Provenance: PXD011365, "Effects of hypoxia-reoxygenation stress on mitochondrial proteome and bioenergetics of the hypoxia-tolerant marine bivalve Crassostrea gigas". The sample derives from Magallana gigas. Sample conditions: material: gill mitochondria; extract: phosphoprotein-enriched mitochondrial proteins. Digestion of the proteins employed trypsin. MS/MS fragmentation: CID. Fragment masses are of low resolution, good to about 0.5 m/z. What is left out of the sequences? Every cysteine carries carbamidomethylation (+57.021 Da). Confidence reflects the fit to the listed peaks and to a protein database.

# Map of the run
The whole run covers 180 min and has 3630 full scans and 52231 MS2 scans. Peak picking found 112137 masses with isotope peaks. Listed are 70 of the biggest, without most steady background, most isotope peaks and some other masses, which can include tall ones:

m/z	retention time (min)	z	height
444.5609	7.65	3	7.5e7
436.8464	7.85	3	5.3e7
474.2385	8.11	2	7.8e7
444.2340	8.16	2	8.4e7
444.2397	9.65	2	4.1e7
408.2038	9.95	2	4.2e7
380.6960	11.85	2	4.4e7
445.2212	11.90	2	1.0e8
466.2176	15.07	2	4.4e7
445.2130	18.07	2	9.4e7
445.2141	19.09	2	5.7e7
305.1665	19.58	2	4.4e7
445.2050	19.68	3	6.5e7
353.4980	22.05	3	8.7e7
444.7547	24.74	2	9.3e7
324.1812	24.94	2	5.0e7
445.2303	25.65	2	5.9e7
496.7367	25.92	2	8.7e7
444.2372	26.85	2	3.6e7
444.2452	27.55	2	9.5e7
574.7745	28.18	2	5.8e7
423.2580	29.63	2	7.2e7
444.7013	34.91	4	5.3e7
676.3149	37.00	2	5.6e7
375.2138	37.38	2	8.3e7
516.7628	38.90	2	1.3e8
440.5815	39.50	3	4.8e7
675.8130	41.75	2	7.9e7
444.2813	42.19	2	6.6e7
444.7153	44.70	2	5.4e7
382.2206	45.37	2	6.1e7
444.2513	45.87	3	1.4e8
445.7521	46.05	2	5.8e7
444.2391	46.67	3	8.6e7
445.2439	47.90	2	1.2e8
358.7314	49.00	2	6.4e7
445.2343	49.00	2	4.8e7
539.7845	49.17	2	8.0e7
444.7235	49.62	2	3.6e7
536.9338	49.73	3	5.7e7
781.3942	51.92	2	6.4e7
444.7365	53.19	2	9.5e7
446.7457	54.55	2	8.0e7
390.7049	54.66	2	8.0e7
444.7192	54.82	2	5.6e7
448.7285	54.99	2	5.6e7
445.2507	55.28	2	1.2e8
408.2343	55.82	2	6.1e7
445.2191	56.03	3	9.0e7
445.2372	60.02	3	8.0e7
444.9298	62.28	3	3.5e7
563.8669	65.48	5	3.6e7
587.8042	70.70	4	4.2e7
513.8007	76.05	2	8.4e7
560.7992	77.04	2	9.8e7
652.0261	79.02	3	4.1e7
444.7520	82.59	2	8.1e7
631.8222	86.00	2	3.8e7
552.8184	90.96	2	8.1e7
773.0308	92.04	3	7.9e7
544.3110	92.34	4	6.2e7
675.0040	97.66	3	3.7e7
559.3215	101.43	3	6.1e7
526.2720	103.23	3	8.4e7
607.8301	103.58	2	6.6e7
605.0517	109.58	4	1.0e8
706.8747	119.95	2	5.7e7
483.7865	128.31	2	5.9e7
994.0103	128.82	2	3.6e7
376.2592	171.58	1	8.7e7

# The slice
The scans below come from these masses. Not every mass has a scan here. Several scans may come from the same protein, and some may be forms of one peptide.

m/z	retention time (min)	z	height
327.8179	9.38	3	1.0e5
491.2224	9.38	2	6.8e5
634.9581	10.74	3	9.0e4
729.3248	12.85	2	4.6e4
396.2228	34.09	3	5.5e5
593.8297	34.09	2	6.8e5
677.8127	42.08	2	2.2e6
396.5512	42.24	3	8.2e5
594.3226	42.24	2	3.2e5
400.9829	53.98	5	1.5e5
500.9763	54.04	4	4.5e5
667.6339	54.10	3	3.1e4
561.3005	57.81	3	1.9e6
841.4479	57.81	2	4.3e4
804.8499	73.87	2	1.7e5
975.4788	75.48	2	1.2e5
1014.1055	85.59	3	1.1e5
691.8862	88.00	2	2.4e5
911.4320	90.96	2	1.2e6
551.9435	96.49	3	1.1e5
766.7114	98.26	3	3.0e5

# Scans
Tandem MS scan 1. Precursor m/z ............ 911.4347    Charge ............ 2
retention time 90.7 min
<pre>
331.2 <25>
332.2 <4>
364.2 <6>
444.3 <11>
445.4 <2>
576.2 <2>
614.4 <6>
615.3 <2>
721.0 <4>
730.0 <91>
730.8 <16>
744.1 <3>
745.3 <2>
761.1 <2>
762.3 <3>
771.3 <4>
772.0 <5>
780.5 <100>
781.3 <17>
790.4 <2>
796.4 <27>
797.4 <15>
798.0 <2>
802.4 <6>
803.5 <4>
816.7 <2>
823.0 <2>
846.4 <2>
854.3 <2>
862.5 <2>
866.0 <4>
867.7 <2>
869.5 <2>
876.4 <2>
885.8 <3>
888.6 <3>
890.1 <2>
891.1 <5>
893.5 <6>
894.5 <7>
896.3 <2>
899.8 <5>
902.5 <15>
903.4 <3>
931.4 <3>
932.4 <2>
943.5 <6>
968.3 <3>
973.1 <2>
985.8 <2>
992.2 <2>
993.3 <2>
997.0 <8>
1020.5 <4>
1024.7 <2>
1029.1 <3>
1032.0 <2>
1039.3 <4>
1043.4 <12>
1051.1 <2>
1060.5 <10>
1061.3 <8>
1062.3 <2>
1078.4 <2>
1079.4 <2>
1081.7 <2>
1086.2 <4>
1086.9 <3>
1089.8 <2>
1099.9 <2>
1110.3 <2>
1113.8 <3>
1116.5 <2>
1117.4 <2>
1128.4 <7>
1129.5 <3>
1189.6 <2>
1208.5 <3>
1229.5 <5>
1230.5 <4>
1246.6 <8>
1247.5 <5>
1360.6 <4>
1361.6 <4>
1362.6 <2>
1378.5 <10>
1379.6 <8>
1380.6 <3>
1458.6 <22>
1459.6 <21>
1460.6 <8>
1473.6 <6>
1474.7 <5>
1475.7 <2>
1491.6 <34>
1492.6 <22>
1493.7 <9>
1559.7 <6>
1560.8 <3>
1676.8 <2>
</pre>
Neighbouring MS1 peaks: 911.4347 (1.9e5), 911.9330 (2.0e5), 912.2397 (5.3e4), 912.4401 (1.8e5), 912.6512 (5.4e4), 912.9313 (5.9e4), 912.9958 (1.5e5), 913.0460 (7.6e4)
Labelled peaks: y3 at 331.2, y4 at 444.3, y6 at 614.4, y8 at 802.4, y9 at 931.4, y10 at 1060.5, y11 at 1189.6, y12 at 1246.6, y13 at 1361.6, y14 at 1458.6, y14(2+) at 730.0, y15 at 1559.7, y15(2+) at 780.5, b3 at 364.2, b7 at 762.3, b9 at 1020.5, b11 at 1208.5, b13 at 1378.5, b14 at 1491.6, y10-NH3 at 1043.4, y12-NH3 at 1229.5, b13-H2O at 1360.6, b14-H2O at 1473.6, p-H2O(2+) at 902.5, y4 M+1 at 445.4, y9 M+1 at 932.4, y12-NH3 M+1 at 1230.5, y13 M+1 at 1362.6, b13 M+1 at 1379.6, y14 M+1 at 1459.6, b14-H2O M+1 at 1474.7, b14 M+1 at 1492.6
Best candidate: YVTPDGEEEGMGIIPSK - 99%
Protein: Disks large-like protein 1 (A0A8W8IR75, Magallana gigas)

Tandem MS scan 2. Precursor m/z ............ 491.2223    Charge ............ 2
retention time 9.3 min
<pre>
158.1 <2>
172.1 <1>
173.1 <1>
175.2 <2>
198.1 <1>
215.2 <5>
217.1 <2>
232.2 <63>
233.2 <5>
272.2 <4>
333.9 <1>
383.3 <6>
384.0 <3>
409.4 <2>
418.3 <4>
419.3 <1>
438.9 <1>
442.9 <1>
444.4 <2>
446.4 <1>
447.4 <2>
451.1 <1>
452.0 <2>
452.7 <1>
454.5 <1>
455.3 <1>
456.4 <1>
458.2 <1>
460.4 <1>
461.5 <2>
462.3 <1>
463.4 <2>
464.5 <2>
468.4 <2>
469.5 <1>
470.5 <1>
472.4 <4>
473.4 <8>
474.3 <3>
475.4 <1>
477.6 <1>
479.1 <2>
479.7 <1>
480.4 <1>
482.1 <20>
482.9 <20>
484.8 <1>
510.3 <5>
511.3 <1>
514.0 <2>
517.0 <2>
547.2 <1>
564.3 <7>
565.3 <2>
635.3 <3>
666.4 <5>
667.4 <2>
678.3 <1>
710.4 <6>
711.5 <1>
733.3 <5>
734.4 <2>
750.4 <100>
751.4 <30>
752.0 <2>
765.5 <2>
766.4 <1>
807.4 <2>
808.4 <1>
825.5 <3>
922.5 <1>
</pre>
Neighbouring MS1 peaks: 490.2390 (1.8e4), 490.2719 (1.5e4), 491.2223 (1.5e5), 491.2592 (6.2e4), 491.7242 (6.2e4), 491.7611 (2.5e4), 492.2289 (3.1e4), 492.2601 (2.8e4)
Labelled peaks: y2 at 232.2, y6 at 710.4, y7 at 825.5, b2 at 272.2, b4 at 564.3, b5 at 635.3, b6 at 750.4, y1-NH3 at 158.1, y2-NH3 at 215.2, b6-NH3 at 733.3, p-H2O(2+) at 482.1, b4 M+1 at 565.3, y6 M+1 at 711.5, b6-NH3 M+1 at 734.4, b6 M+1 at 751.4
Best candidate: RDYEADGR - 99%
Protein: Disks large-like protein 1 (A0A8W8IR75, Magallana gigas)

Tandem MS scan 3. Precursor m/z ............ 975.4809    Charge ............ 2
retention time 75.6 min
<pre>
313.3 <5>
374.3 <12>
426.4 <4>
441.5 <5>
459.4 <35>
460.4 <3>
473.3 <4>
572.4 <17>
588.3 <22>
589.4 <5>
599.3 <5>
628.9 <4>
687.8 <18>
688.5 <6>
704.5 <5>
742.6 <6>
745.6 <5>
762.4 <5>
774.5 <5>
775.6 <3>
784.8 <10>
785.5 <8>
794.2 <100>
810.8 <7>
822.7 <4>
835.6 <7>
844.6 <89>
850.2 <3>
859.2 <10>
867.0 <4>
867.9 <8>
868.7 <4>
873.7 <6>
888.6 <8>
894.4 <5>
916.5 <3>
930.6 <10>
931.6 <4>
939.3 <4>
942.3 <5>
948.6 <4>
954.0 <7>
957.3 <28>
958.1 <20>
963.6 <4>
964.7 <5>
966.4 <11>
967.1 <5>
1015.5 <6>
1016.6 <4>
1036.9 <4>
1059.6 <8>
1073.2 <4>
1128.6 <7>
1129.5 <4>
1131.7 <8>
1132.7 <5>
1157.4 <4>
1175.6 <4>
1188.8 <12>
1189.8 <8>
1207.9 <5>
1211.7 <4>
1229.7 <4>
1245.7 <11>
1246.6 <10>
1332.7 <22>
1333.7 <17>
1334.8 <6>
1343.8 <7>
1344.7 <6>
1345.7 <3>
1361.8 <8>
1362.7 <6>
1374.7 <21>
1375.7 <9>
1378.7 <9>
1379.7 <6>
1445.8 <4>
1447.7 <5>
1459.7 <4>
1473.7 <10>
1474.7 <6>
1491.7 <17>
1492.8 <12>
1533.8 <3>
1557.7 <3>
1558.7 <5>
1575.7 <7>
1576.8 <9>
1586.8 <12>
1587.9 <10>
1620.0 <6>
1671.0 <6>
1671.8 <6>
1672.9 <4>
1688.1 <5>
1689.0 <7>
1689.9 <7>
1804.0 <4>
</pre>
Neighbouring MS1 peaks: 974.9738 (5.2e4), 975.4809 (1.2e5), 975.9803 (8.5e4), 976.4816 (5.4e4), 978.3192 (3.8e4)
Compared with scan 1, the neutral mass is about 128.09 Da heavier. Recurring here: that scan's b7, b13 and b14. Shifted by that mass: that scan's y3 to 459.4 (y4 here), y4 to 572.4 (y5 here), y6 to 742.6 (y7 here), y8 to 930.6 (y9 here), y9 to 1059.6 (y10 here).
Labelled peaks: y4 at 459.4, y5 at 572.4, y7 at 742.6, y8 at 873.7, y9 at 930.6, y10 at 1059.6, y11 at 1188.8, y13 at 1374.7, y13(2+) at 687.8, y15 at 1586.8, y15(2+) at 794.2, y16(2+) at 844.6, b7 at 762.4, b13 at 1378.7, b14 at 1491.7, b17 at 1804.0, b14-H2O at 1473.7, p-H2O(2+) at 966.4, y4 M+1 at 460.4, y9 M+1 at 931.6, y11 M+1 at 1189.8, y13 M+1 at 1375.7, b13 M+1 at 1379.7, b14-H2O M+1 at 1474.7, b14 M+1 at 1492.8, y15 M+1 at 1587.9
Best candidate: YVTPDGEEEGMGIIPSKK - 99%
Protein: Disks large-like protein 1 (A0A8W8IR75, Magallana gigas)

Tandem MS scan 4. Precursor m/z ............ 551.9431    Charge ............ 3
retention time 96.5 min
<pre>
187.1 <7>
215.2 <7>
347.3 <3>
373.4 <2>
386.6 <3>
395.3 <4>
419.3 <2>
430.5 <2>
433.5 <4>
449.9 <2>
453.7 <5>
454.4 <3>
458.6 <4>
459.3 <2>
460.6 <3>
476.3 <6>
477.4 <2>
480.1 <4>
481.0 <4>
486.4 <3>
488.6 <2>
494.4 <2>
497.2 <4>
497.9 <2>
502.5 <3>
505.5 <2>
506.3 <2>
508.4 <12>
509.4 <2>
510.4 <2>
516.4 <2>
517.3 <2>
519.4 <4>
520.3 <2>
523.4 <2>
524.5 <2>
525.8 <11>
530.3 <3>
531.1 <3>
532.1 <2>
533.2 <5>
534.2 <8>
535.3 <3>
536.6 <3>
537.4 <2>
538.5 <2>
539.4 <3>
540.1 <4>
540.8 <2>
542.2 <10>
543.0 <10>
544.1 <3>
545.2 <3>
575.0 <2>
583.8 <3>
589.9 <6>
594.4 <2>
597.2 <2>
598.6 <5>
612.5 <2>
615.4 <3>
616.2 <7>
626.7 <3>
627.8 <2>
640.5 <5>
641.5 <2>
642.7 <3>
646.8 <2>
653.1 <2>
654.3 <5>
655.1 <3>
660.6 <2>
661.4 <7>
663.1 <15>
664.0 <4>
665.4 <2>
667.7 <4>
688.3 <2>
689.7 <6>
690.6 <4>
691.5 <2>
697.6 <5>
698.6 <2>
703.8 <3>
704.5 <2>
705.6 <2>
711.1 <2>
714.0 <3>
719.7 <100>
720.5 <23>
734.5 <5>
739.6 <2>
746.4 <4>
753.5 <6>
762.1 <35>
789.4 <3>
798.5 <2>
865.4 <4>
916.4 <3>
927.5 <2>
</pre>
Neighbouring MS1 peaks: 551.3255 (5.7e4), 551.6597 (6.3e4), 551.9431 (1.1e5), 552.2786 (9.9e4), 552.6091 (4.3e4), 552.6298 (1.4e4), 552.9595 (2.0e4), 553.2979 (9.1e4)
Labelled peaks: y3 at 347.3, y4 at 476.3, y6 at 661.4, y7 at 789.4, b4 at 506.3, b6 at 734.5, b7 at 865.4, b13(2+) at 762.1, y9-H2O(2+) or b13(3+) at 508.4, y4 M+1 at 477.4
Best candidate: VKYDDLMQNAESKL - 99%
Protein: Transporter (CGI_10009682, K1QA00, Magallana gigas)

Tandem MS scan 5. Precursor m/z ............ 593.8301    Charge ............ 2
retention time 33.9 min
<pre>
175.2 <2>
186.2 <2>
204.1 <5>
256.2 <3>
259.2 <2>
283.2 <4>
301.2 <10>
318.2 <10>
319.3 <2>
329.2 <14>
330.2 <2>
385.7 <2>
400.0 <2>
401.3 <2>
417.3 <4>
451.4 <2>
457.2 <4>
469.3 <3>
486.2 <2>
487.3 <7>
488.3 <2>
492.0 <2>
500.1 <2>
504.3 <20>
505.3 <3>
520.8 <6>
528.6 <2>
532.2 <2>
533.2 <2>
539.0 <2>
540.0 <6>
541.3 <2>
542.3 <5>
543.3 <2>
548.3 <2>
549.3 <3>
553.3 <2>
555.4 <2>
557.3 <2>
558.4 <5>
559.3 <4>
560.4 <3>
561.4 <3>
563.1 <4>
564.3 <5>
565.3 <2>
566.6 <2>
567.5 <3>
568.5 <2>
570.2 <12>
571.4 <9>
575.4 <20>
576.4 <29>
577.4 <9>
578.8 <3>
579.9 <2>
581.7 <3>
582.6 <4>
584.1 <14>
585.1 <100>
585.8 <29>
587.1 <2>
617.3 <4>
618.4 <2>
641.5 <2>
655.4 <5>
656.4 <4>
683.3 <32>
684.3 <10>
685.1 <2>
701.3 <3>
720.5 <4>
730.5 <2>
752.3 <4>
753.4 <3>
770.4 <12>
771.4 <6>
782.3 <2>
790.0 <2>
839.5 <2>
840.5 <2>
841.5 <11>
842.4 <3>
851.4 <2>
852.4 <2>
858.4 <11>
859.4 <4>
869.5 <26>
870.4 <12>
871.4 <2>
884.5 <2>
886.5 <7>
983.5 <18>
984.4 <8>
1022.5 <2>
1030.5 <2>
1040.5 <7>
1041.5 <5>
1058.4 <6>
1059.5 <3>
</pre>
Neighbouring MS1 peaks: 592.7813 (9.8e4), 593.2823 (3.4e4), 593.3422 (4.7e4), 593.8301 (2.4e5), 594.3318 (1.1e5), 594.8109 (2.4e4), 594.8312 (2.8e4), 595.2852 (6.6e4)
Labelled peaks: y2 at 204.1, y3 at 318.2, y4 at 417.3, y5 at 504.3, y6 at 617.3, y8 at 858.4, b3 at 329.2, b4 at 457.2, b5 at 570.2, b6 at 683.3, b7 at 770.4, b8 at 869.5, b9 at 983.5, b10 at 1040.5, y8-H2O at 840.5, b5-NH3 at 553.3, b7-H2O at 752.3, b8-H2O at 851.4, b8-NH3 at 852.4, a5 at 542.3, a6 at 655.4, a3 or y3-NH3 at 301.2, y8-NH3 or a8 at 841.5, p-H2O(2+) at 585.1, p-NH3(2+) at 585.8, y5 M+1 at 505.3, b6 M+1 at 684.3, b7 M+1 at 771.4, y8 M+1 at 859.4, b8 M+1 at 870.4, b9 M+1 at 984.4, b10 M+1 at 1041.5
Best candidate: RGDQILSVNGK - 99%
Protein: Disks large-like protein 1 (A0A8W8IR75, Magallana gigas)

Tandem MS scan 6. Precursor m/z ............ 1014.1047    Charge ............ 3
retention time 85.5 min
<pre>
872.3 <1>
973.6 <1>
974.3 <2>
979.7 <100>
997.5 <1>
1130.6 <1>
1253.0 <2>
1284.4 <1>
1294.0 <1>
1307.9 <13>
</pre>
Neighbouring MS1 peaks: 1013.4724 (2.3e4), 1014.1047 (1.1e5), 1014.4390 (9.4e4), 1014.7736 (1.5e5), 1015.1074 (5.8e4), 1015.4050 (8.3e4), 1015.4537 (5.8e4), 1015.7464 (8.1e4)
Labelled peaks: -
Best candidate: none found

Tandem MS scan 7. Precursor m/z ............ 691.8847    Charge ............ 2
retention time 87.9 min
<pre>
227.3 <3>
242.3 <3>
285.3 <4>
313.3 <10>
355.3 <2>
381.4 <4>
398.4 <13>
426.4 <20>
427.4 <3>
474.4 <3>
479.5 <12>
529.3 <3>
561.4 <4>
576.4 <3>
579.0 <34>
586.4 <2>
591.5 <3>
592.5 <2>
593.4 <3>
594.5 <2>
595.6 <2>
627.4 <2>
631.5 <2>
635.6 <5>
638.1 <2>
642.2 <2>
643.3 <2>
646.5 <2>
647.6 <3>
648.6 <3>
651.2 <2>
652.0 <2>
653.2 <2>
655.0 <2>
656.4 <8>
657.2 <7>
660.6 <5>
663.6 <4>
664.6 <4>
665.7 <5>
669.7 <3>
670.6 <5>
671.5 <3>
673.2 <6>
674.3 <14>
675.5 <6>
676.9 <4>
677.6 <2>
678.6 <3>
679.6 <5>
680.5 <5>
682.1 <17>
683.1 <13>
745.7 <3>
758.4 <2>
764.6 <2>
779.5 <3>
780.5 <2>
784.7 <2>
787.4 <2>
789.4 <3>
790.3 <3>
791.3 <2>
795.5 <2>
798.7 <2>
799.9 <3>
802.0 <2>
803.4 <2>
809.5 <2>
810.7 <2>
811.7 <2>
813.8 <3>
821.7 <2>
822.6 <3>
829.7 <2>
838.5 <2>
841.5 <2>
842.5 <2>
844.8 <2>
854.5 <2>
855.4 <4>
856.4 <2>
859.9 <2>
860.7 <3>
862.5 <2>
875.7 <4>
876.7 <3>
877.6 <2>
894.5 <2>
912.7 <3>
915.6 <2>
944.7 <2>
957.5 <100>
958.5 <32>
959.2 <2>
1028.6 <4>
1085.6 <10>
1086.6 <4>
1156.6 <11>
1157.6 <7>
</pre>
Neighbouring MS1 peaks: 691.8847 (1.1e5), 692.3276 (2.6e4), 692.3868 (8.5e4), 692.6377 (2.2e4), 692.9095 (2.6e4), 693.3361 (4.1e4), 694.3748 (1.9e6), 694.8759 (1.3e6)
Labelled peaks: y4 at 474.4, y5 at 561.4, y6 at 674.3, y7 at 789.4, y9 at 957.5, y9(2+) at 479.5, y10 at 1028.6, y11 at 1085.6, y12 at 1156.6, y12(2+) at 579.0, b2 at 227.3, b4 at 355.3, b5 at 426.4, b9 at 822.6, y6-H2O at 656.4, y8-H2O at 842.5, b7-H2O at 576.4, a5 at 398.4, b5 M+1 at 427.4, y9 M+1 at 958.5, y11 M+1 at 1086.6, y12 M+1 at 1157.6
Best candidate: ILAGAPADLSGELR - 99%
Protein: Disks large-like protein 1 (A0A8W8IR75, Magallana gigas)

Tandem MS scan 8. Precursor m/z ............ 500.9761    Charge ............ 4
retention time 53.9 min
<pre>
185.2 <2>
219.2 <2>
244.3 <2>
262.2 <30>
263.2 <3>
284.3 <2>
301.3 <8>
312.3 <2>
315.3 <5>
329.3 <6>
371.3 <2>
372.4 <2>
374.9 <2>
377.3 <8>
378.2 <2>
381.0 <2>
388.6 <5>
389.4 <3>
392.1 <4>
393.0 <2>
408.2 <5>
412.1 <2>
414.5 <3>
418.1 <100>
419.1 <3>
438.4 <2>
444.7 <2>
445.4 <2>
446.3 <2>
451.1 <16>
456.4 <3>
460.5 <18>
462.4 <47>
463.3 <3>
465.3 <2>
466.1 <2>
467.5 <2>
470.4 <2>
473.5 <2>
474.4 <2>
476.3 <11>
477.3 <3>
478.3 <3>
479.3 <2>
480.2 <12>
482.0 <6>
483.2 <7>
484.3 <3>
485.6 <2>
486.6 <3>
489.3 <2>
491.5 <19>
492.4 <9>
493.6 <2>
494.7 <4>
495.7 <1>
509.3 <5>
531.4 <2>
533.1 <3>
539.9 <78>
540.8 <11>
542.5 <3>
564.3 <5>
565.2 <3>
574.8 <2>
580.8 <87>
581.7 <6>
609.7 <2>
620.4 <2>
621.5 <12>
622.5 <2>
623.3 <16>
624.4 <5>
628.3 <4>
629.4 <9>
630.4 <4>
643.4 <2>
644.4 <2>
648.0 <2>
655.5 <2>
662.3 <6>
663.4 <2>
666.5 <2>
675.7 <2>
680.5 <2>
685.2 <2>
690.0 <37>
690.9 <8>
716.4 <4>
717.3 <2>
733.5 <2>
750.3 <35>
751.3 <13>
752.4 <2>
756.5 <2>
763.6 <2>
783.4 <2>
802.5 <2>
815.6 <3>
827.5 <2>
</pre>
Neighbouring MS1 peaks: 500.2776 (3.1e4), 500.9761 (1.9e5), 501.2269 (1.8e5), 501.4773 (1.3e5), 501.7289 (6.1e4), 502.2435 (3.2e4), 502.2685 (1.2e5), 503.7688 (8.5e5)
Labelled peaks: y2 at 262.2, y3 at 377.3, y4 at 476.3, y5 at 623.3, y7(2+) at 462.4, y10(3+) at 418.1, y12(3+) at 480.2, b4 at 564.3, b6 at 750.3, b9(2+) at 539.9, b10(2+) at 621.5, b11(2+) at 690.0, b11(3+) at 460.5, b14(3+) at 580.8, y3 M+1 at 378.2, y4 M+1 at 477.3, y5 M+1 at 624.4, b6 M+1 at 751.3
Best candidate: RDYEADGRDYHFVDSR - 99%
Protein: Disks large-like protein 1 (A0A8W8IR75, Magallana gigas)

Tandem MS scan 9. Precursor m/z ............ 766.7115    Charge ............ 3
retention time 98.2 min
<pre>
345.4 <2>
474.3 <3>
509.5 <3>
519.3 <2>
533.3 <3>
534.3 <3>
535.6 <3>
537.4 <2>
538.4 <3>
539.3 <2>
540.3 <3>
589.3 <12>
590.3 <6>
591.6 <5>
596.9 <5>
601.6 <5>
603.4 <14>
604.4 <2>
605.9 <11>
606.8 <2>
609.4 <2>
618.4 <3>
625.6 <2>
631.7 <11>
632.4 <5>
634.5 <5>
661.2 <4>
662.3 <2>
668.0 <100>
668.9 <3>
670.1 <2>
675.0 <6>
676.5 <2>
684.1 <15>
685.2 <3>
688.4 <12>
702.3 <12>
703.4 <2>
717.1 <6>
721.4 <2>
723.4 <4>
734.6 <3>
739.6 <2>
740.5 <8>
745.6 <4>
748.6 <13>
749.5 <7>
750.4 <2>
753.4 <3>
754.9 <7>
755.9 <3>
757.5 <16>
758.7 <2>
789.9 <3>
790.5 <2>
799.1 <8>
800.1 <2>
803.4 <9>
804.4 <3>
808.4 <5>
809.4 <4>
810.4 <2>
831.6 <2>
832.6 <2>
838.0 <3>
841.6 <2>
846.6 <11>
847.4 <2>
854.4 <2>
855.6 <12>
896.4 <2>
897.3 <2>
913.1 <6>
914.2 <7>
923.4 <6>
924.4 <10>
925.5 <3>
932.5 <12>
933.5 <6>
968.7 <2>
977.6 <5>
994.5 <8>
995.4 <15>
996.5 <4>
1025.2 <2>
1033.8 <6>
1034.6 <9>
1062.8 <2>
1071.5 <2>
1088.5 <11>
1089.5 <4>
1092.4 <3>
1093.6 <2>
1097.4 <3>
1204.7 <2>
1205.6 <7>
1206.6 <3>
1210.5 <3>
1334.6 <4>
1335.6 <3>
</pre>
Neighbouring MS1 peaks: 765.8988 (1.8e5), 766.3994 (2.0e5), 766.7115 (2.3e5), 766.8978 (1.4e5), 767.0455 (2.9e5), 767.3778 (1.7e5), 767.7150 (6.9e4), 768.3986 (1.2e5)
Labelled peaks: y4 at 474.3, y5 at 589.3, y6 at 702.3, y7 at 803.4, y8 at 932.5, y10 at 1088.5, y15(2+) at 838.0, b7 at 753.4, b8 at 854.4, b10 at 1097.4, b11 at 1210.5, b11(2+) at 605.9, b13(2+) at 684.1, b14(2+) at 748.6, b16(2+) at 855.6, b16-H2O(2+) at 846.6, y5 M+1 at 590.3, y6 M+1 at 703.4, y7 M+1 at 804.4, y8 M+1 at 933.5, y10 M+1 at 1089.5
Best candidate: SHQISAETDQIGVETIDELGR - 99%
Protein: t-SNARE coiled-coil homology domain-containing protein (A0A8W8HRA3, Magallana gigas)

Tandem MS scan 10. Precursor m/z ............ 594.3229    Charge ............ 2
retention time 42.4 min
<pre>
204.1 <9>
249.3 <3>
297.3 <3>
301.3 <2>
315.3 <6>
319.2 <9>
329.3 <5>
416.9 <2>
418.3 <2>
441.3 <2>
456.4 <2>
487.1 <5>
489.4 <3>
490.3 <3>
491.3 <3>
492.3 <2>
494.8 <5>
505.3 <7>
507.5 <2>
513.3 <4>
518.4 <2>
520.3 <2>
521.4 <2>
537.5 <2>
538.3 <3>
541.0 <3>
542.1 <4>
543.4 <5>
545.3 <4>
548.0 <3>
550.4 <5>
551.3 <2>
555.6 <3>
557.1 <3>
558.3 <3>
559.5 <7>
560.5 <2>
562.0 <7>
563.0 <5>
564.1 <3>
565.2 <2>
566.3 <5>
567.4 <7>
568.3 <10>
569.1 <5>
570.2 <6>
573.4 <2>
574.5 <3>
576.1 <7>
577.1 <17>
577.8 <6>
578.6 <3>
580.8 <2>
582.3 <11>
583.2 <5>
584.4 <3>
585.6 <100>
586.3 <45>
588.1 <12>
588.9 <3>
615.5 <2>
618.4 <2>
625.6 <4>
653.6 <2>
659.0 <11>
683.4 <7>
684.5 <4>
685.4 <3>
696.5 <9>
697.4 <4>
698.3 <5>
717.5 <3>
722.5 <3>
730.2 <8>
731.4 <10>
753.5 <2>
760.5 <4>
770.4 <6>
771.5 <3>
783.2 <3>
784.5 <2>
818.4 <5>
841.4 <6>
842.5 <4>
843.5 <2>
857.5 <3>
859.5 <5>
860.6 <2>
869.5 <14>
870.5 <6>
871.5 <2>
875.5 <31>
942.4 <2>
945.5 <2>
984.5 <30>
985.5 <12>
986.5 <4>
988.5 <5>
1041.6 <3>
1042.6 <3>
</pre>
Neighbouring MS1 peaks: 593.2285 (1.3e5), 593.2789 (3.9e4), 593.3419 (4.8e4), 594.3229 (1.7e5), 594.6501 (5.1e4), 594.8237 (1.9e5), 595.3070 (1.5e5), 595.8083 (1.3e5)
Relative to scan 5, the neutral mass is about 0.99 Da heavier. Recurring here: that scan's b5, b6, b7, b8 and y2.
Labelled peaks: y2 at 204.1, y3 at 319.2, y4 at 418.3, y5 at 505.3, y6 at 618.4, y7 at 731.4, y8 at 859.5, b5 at 570.2, b6 at 683.4, b7 at 770.4, b8 at 869.5, b9 at 984.5, b10 at 1041.6, p-H2O(2+) at 585.6, b7 M+1 at 771.5, y8 M+1 at 860.6, b8 M+1 at 870.5, b9 M+1 at 985.5, b10 M+1 at 1042.6
Best candidate: RGDQILSVN[+0.9840]GK - 99%
Protein: Disks large-like protein 1 (A0A8W8IR75, Magallana gigas)

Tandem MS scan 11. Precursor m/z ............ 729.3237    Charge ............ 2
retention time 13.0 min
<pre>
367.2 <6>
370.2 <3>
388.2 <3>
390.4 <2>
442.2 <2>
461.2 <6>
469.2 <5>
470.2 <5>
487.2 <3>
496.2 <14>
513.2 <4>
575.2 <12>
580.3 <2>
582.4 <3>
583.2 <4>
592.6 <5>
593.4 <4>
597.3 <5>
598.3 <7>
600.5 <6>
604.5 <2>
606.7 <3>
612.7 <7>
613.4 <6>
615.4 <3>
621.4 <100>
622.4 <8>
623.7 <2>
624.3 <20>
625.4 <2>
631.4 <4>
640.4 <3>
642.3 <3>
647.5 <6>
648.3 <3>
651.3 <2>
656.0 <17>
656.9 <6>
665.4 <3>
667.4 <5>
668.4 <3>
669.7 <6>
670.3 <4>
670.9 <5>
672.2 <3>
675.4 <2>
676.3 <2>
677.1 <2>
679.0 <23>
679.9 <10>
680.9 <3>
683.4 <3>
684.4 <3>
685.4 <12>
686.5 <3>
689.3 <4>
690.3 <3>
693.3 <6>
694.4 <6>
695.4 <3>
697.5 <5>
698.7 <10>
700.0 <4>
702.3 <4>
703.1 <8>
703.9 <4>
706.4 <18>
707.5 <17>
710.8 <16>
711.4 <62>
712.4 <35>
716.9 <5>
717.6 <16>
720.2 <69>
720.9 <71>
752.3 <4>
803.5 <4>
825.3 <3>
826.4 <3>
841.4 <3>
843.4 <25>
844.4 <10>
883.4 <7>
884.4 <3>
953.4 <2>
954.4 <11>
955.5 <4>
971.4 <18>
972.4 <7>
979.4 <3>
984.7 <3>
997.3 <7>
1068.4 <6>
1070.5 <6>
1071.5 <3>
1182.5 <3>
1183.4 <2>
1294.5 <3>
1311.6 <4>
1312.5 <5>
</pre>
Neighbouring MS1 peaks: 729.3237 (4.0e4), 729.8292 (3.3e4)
Labelled peaks: y4 at 461.2, y5 at 575.2, y6 at 706.4, y7 at 843.4, y8 at 971.4, y9 at 1070.5, y11(2+) at 621.4, y12(2+) at 679.0, b4 at 388.2, b5 at 487.2, b7 at 752.3, b8 at 883.4, b9 at 997.3, b10 at 1068.4, b11 at 1182.5, b12 at 1311.6, y6-NH3 at 689.3, y7-H2O at 825.3, y7-NH3 at 826.4, y8-H2O at 953.4, y8-NH3 at 954.4, b5-H2O at 469.2, b6-H2O at 597.3, b6-NH3 at 598.3, b9-H2O at 979.4, b12-NH3 at 1294.5, p-H2O(2+) at 720.2, y7 M+1 at 844.4, b8 M+1 at 884.4, y8-NH3 M+1 at 955.5, y8 M+1 at 972.4, y9 M+1 at 1071.5, b11 M+1 at 1183.4
Best candidate: TN[+0.9840]GNVQHMNANEK - 95%
Protein: Disks large-like protein 1 (A0A8W8IR75, Magallana gigas)

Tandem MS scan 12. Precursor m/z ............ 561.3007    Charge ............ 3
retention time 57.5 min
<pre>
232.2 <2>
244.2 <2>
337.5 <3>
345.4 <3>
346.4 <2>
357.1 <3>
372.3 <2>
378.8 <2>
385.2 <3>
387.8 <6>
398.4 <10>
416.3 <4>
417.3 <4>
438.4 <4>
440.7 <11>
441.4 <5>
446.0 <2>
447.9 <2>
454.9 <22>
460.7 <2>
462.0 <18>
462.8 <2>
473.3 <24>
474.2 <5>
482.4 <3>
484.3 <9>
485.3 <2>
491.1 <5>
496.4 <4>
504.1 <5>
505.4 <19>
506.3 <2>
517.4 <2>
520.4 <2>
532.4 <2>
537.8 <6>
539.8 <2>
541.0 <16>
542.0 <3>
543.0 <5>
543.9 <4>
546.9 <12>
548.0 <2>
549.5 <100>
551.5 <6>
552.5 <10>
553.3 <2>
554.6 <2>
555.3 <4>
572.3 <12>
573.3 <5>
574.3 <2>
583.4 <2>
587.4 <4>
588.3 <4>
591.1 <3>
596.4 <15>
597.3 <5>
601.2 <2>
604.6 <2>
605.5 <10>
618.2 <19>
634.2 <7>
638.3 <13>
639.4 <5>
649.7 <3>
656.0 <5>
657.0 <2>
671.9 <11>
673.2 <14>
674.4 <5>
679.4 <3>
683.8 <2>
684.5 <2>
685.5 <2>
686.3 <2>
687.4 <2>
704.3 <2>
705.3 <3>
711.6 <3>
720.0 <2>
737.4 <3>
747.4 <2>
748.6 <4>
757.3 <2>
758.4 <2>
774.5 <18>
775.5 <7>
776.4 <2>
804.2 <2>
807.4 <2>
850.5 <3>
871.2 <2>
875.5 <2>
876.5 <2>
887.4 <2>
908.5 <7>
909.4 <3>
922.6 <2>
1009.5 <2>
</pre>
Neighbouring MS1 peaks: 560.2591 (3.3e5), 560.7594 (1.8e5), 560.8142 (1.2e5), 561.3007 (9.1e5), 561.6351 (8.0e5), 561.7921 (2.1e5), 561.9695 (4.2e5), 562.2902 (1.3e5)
Labelled peaks: y2 at 244.2, y4 at 473.3, y5 at 572.3, y6 at 673.2, y7 at 774.5, y7(2+) at 387.8, b4 at 601.2, b6(2+) at 398.4, b7 at 908.5, b7(2+) at 454.9, b8 at 1009.5, b8(2+) at 505.4, b10(2+) at 605.5, b9-H2O(2+) at 546.9, b10-H2O(2+) at 596.4, y4 M+1 at 474.2, y5 M+1 at 573.3, y6 M+1 at 674.4, y7 M+1 at 775.5, b7 M+1 at 909.4
Best candidate: WEREPPITTVTQPK - 99%
Protein: Disks large-like protein 1 (A0A8W8IR75, Magallana gigas)

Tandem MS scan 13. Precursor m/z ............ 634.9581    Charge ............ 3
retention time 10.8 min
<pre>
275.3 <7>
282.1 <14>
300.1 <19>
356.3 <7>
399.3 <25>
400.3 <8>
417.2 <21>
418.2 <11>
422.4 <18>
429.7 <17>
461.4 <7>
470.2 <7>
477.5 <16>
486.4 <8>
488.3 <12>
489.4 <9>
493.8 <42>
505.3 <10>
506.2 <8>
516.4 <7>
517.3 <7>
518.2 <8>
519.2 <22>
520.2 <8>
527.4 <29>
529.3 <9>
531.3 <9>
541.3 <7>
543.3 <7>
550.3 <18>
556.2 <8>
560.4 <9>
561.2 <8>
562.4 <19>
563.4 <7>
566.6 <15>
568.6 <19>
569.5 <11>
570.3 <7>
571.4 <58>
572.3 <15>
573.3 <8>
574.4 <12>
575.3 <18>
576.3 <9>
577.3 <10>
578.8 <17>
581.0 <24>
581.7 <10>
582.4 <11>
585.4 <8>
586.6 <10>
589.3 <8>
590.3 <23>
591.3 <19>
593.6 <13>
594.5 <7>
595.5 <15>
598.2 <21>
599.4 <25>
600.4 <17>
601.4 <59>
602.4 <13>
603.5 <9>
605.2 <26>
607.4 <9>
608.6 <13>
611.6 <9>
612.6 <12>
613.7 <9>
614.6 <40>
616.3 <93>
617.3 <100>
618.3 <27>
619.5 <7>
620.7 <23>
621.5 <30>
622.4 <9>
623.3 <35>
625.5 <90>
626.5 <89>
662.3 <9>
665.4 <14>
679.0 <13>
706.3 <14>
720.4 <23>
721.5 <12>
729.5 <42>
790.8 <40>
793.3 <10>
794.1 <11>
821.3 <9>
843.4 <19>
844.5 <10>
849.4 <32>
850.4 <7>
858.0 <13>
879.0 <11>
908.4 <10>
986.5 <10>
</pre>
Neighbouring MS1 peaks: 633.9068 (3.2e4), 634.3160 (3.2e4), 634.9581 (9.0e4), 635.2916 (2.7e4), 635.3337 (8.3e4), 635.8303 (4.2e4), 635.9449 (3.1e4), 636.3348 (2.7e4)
Against scan 11, the neutral mass is about 445.22 Da heavier. The peaks in common include that scan's y4, y5, y6, y7, y11(2+) and y12(2+).
Labelled peaks: y4 at 461.4, y5 at 575.3, y6 at 706.3, y7 at 843.4, y8(2+) at 486.4, y11(2+) at 621.5, y12(2+) at 679.0, y13(2+) at 729.5, y14(2+) at 793.3, y15(2+) at 858.0, y16(3+) at 601.4, b6 at 662.3, b8(2+) at 417.2, b11(2+) at 599.4, b16(2+) at 879.0, b3-H2O at 300.1, b5-H2O or y14(3+) at 529.3, y5 M+1 at 576.3, y7 M+1 at 844.5
Best candidate: TSEKTN[+0.9840]GNVQHMNANEK - 95%
Protein: Disks large-like protein 1 (A0A8W8IR75, Magallana gigas)

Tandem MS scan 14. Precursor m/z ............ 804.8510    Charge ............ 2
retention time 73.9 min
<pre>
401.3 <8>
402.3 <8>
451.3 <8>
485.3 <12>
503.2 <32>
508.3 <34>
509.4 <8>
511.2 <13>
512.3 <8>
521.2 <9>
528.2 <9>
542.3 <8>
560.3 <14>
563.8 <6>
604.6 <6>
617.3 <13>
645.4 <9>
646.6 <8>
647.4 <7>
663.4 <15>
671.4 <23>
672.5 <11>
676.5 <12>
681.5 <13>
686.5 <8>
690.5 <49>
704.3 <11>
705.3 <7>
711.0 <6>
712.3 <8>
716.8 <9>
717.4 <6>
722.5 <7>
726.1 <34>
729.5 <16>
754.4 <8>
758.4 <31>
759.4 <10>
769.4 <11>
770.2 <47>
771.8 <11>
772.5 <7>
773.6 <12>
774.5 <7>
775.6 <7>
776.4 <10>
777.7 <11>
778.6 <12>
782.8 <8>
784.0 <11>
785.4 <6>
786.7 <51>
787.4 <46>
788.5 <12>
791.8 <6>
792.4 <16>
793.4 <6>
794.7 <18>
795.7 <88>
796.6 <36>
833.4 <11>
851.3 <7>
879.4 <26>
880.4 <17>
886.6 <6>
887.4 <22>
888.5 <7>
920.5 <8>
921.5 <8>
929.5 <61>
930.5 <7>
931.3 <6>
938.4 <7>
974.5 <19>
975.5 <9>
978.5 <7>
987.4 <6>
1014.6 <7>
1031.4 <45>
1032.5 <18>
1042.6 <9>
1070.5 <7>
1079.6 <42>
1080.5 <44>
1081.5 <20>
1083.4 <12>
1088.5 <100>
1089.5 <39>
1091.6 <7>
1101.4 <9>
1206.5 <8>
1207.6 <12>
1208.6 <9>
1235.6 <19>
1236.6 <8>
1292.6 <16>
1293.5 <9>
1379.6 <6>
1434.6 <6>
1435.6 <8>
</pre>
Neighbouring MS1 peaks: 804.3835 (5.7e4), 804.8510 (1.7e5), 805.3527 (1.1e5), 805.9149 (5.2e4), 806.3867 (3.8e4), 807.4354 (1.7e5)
Labelled peaks: y3 at 451.3, y4 at 508.3, y5 at 671.4, y6 at 758.4, y7 at 887.4, y8 at 974.5, y9 at 1031.4, y10 at 1088.5, y11 at 1235.6, y12 at 1292.6, y13 at 1379.6, y13(2+) at 690.5, y14(2+) at 726.1, y15(2+) at 776.4, b6 at 521.2, b9 at 722.5, b10 at 851.3, b11 at 938.4, b12 at 1101.4, b15 at 1434.6, y10-H2O at 1070.5, b6-H2O at 503.2, b7-H2O at 560.3, b8-H2O at 617.3, b9-H2O at 704.3, b10-H2O at 833.4, b11-H2O at 920.5, b12-H2O at 1083.4, p-H2O(2+) at 795.7, y4 M+1 at 509.4, y5 M+1 at 672.5, y6 M+1 at 759.4, y7 M+1 at 888.5, y8 M+1 at 975.5, y9 M+1 at 1032.5, y10 M+1 at 1089.5, y11 M+1 at 1236.6, y12 M+1 at 1293.5
Best candidate: GTASGFGGSESYGFER - 99%
Protein: t-SNARE coiled-coil homology domain-containing protein (A0A8W8HRA3, Magallana gigas)

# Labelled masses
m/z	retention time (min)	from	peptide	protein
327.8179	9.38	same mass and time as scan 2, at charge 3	RDYEADGR	Disks large-like protein 1 (A0A8W8IR75)
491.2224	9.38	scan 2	RDYEADGR	Disks large-like protein 1 (A0A8W8IR75)
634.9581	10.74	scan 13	TSEKTN[+0.9840]GNVQHMNANEK	Disks large-like protein 1 (A0A8W8IR75)
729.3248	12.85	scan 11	TN[+0.9840]GNVQHMNANEK	Disks large-like protein 1 (A0A8W8IR75)
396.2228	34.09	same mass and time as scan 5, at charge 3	RGDQILSVNGK	Disks large-like protein 1 (A0A8W8IR75)
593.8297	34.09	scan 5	RGDQILSVNGK	Disks large-like protein 1 (A0A8W8IR75)
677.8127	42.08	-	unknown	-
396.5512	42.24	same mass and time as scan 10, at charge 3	RGDQILSVN[+0.9840]GK	Disks large-like protein 1 (A0A8W8IR75)
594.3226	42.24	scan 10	RGDQILSVN[+0.9840]GK	Disks large-like protein 1 (A0A8W8IR75)
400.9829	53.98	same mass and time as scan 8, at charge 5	RDYEADGRDYHFVDSR	Disks large-like protein 1 (A0A8W8IR75)
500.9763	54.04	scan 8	RDYEADGRDYHFVDSR	Disks large-like protein 1 (A0A8W8IR75)
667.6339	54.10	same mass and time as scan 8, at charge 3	RDYEADGRDYHFVDSR	Disks large-like protein 1 (A0A8W8IR75)
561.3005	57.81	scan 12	WEREPPITTVTQPK	Disks large-like protein 1 (A0A8W8IR75)
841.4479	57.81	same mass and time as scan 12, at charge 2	WEREPPITTVTQPK	Disks large-like protein 1 (A0A8W8IR75)
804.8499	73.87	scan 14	GTASGFGGSESYGFER	t-SNARE coiled-coil homology domain-containing protein (A0A8W8HRA3)
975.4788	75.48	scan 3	YVTPDGEEEGMGIIPSKK	Disks large-like protein 1 (A0A8W8IR75)
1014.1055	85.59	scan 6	unknown	-
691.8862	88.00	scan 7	ILAGAPADLSGELR	Disks large-like protein 1 (A0A8W8IR75)
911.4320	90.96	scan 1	YVTPDGEEEGMGIIPSK	Disks large-like protein 1 (A0A8W8IR75)
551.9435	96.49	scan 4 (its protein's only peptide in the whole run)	VKYDDLMQNAESKL	Transporter (K1QA00) (rests on one peptide)
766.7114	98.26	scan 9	SHQISAETDQIGVETIDELGR	t-SNARE coiled-coil homology domain-containing protein (A0A8W8HRA3)

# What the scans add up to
- Scans 1, 2, 3, 5, 7, 8, 10, 11, 12 and 13: 9 peptides of Disks large-like protein 1 (A0A8W8IR75, Magallana gigas). These scans cover residues 81-94, 461-485, 591-608, 627-643 and 738-753 of its 891 residues.
- Scans 9 and 14: 2 peptides of t-SNARE coiled-coil homology domain-containing protein (A0A8W8HRA3, Magallana gigas). These scans cover residues 93-108 and 137-157 of its 218 residues.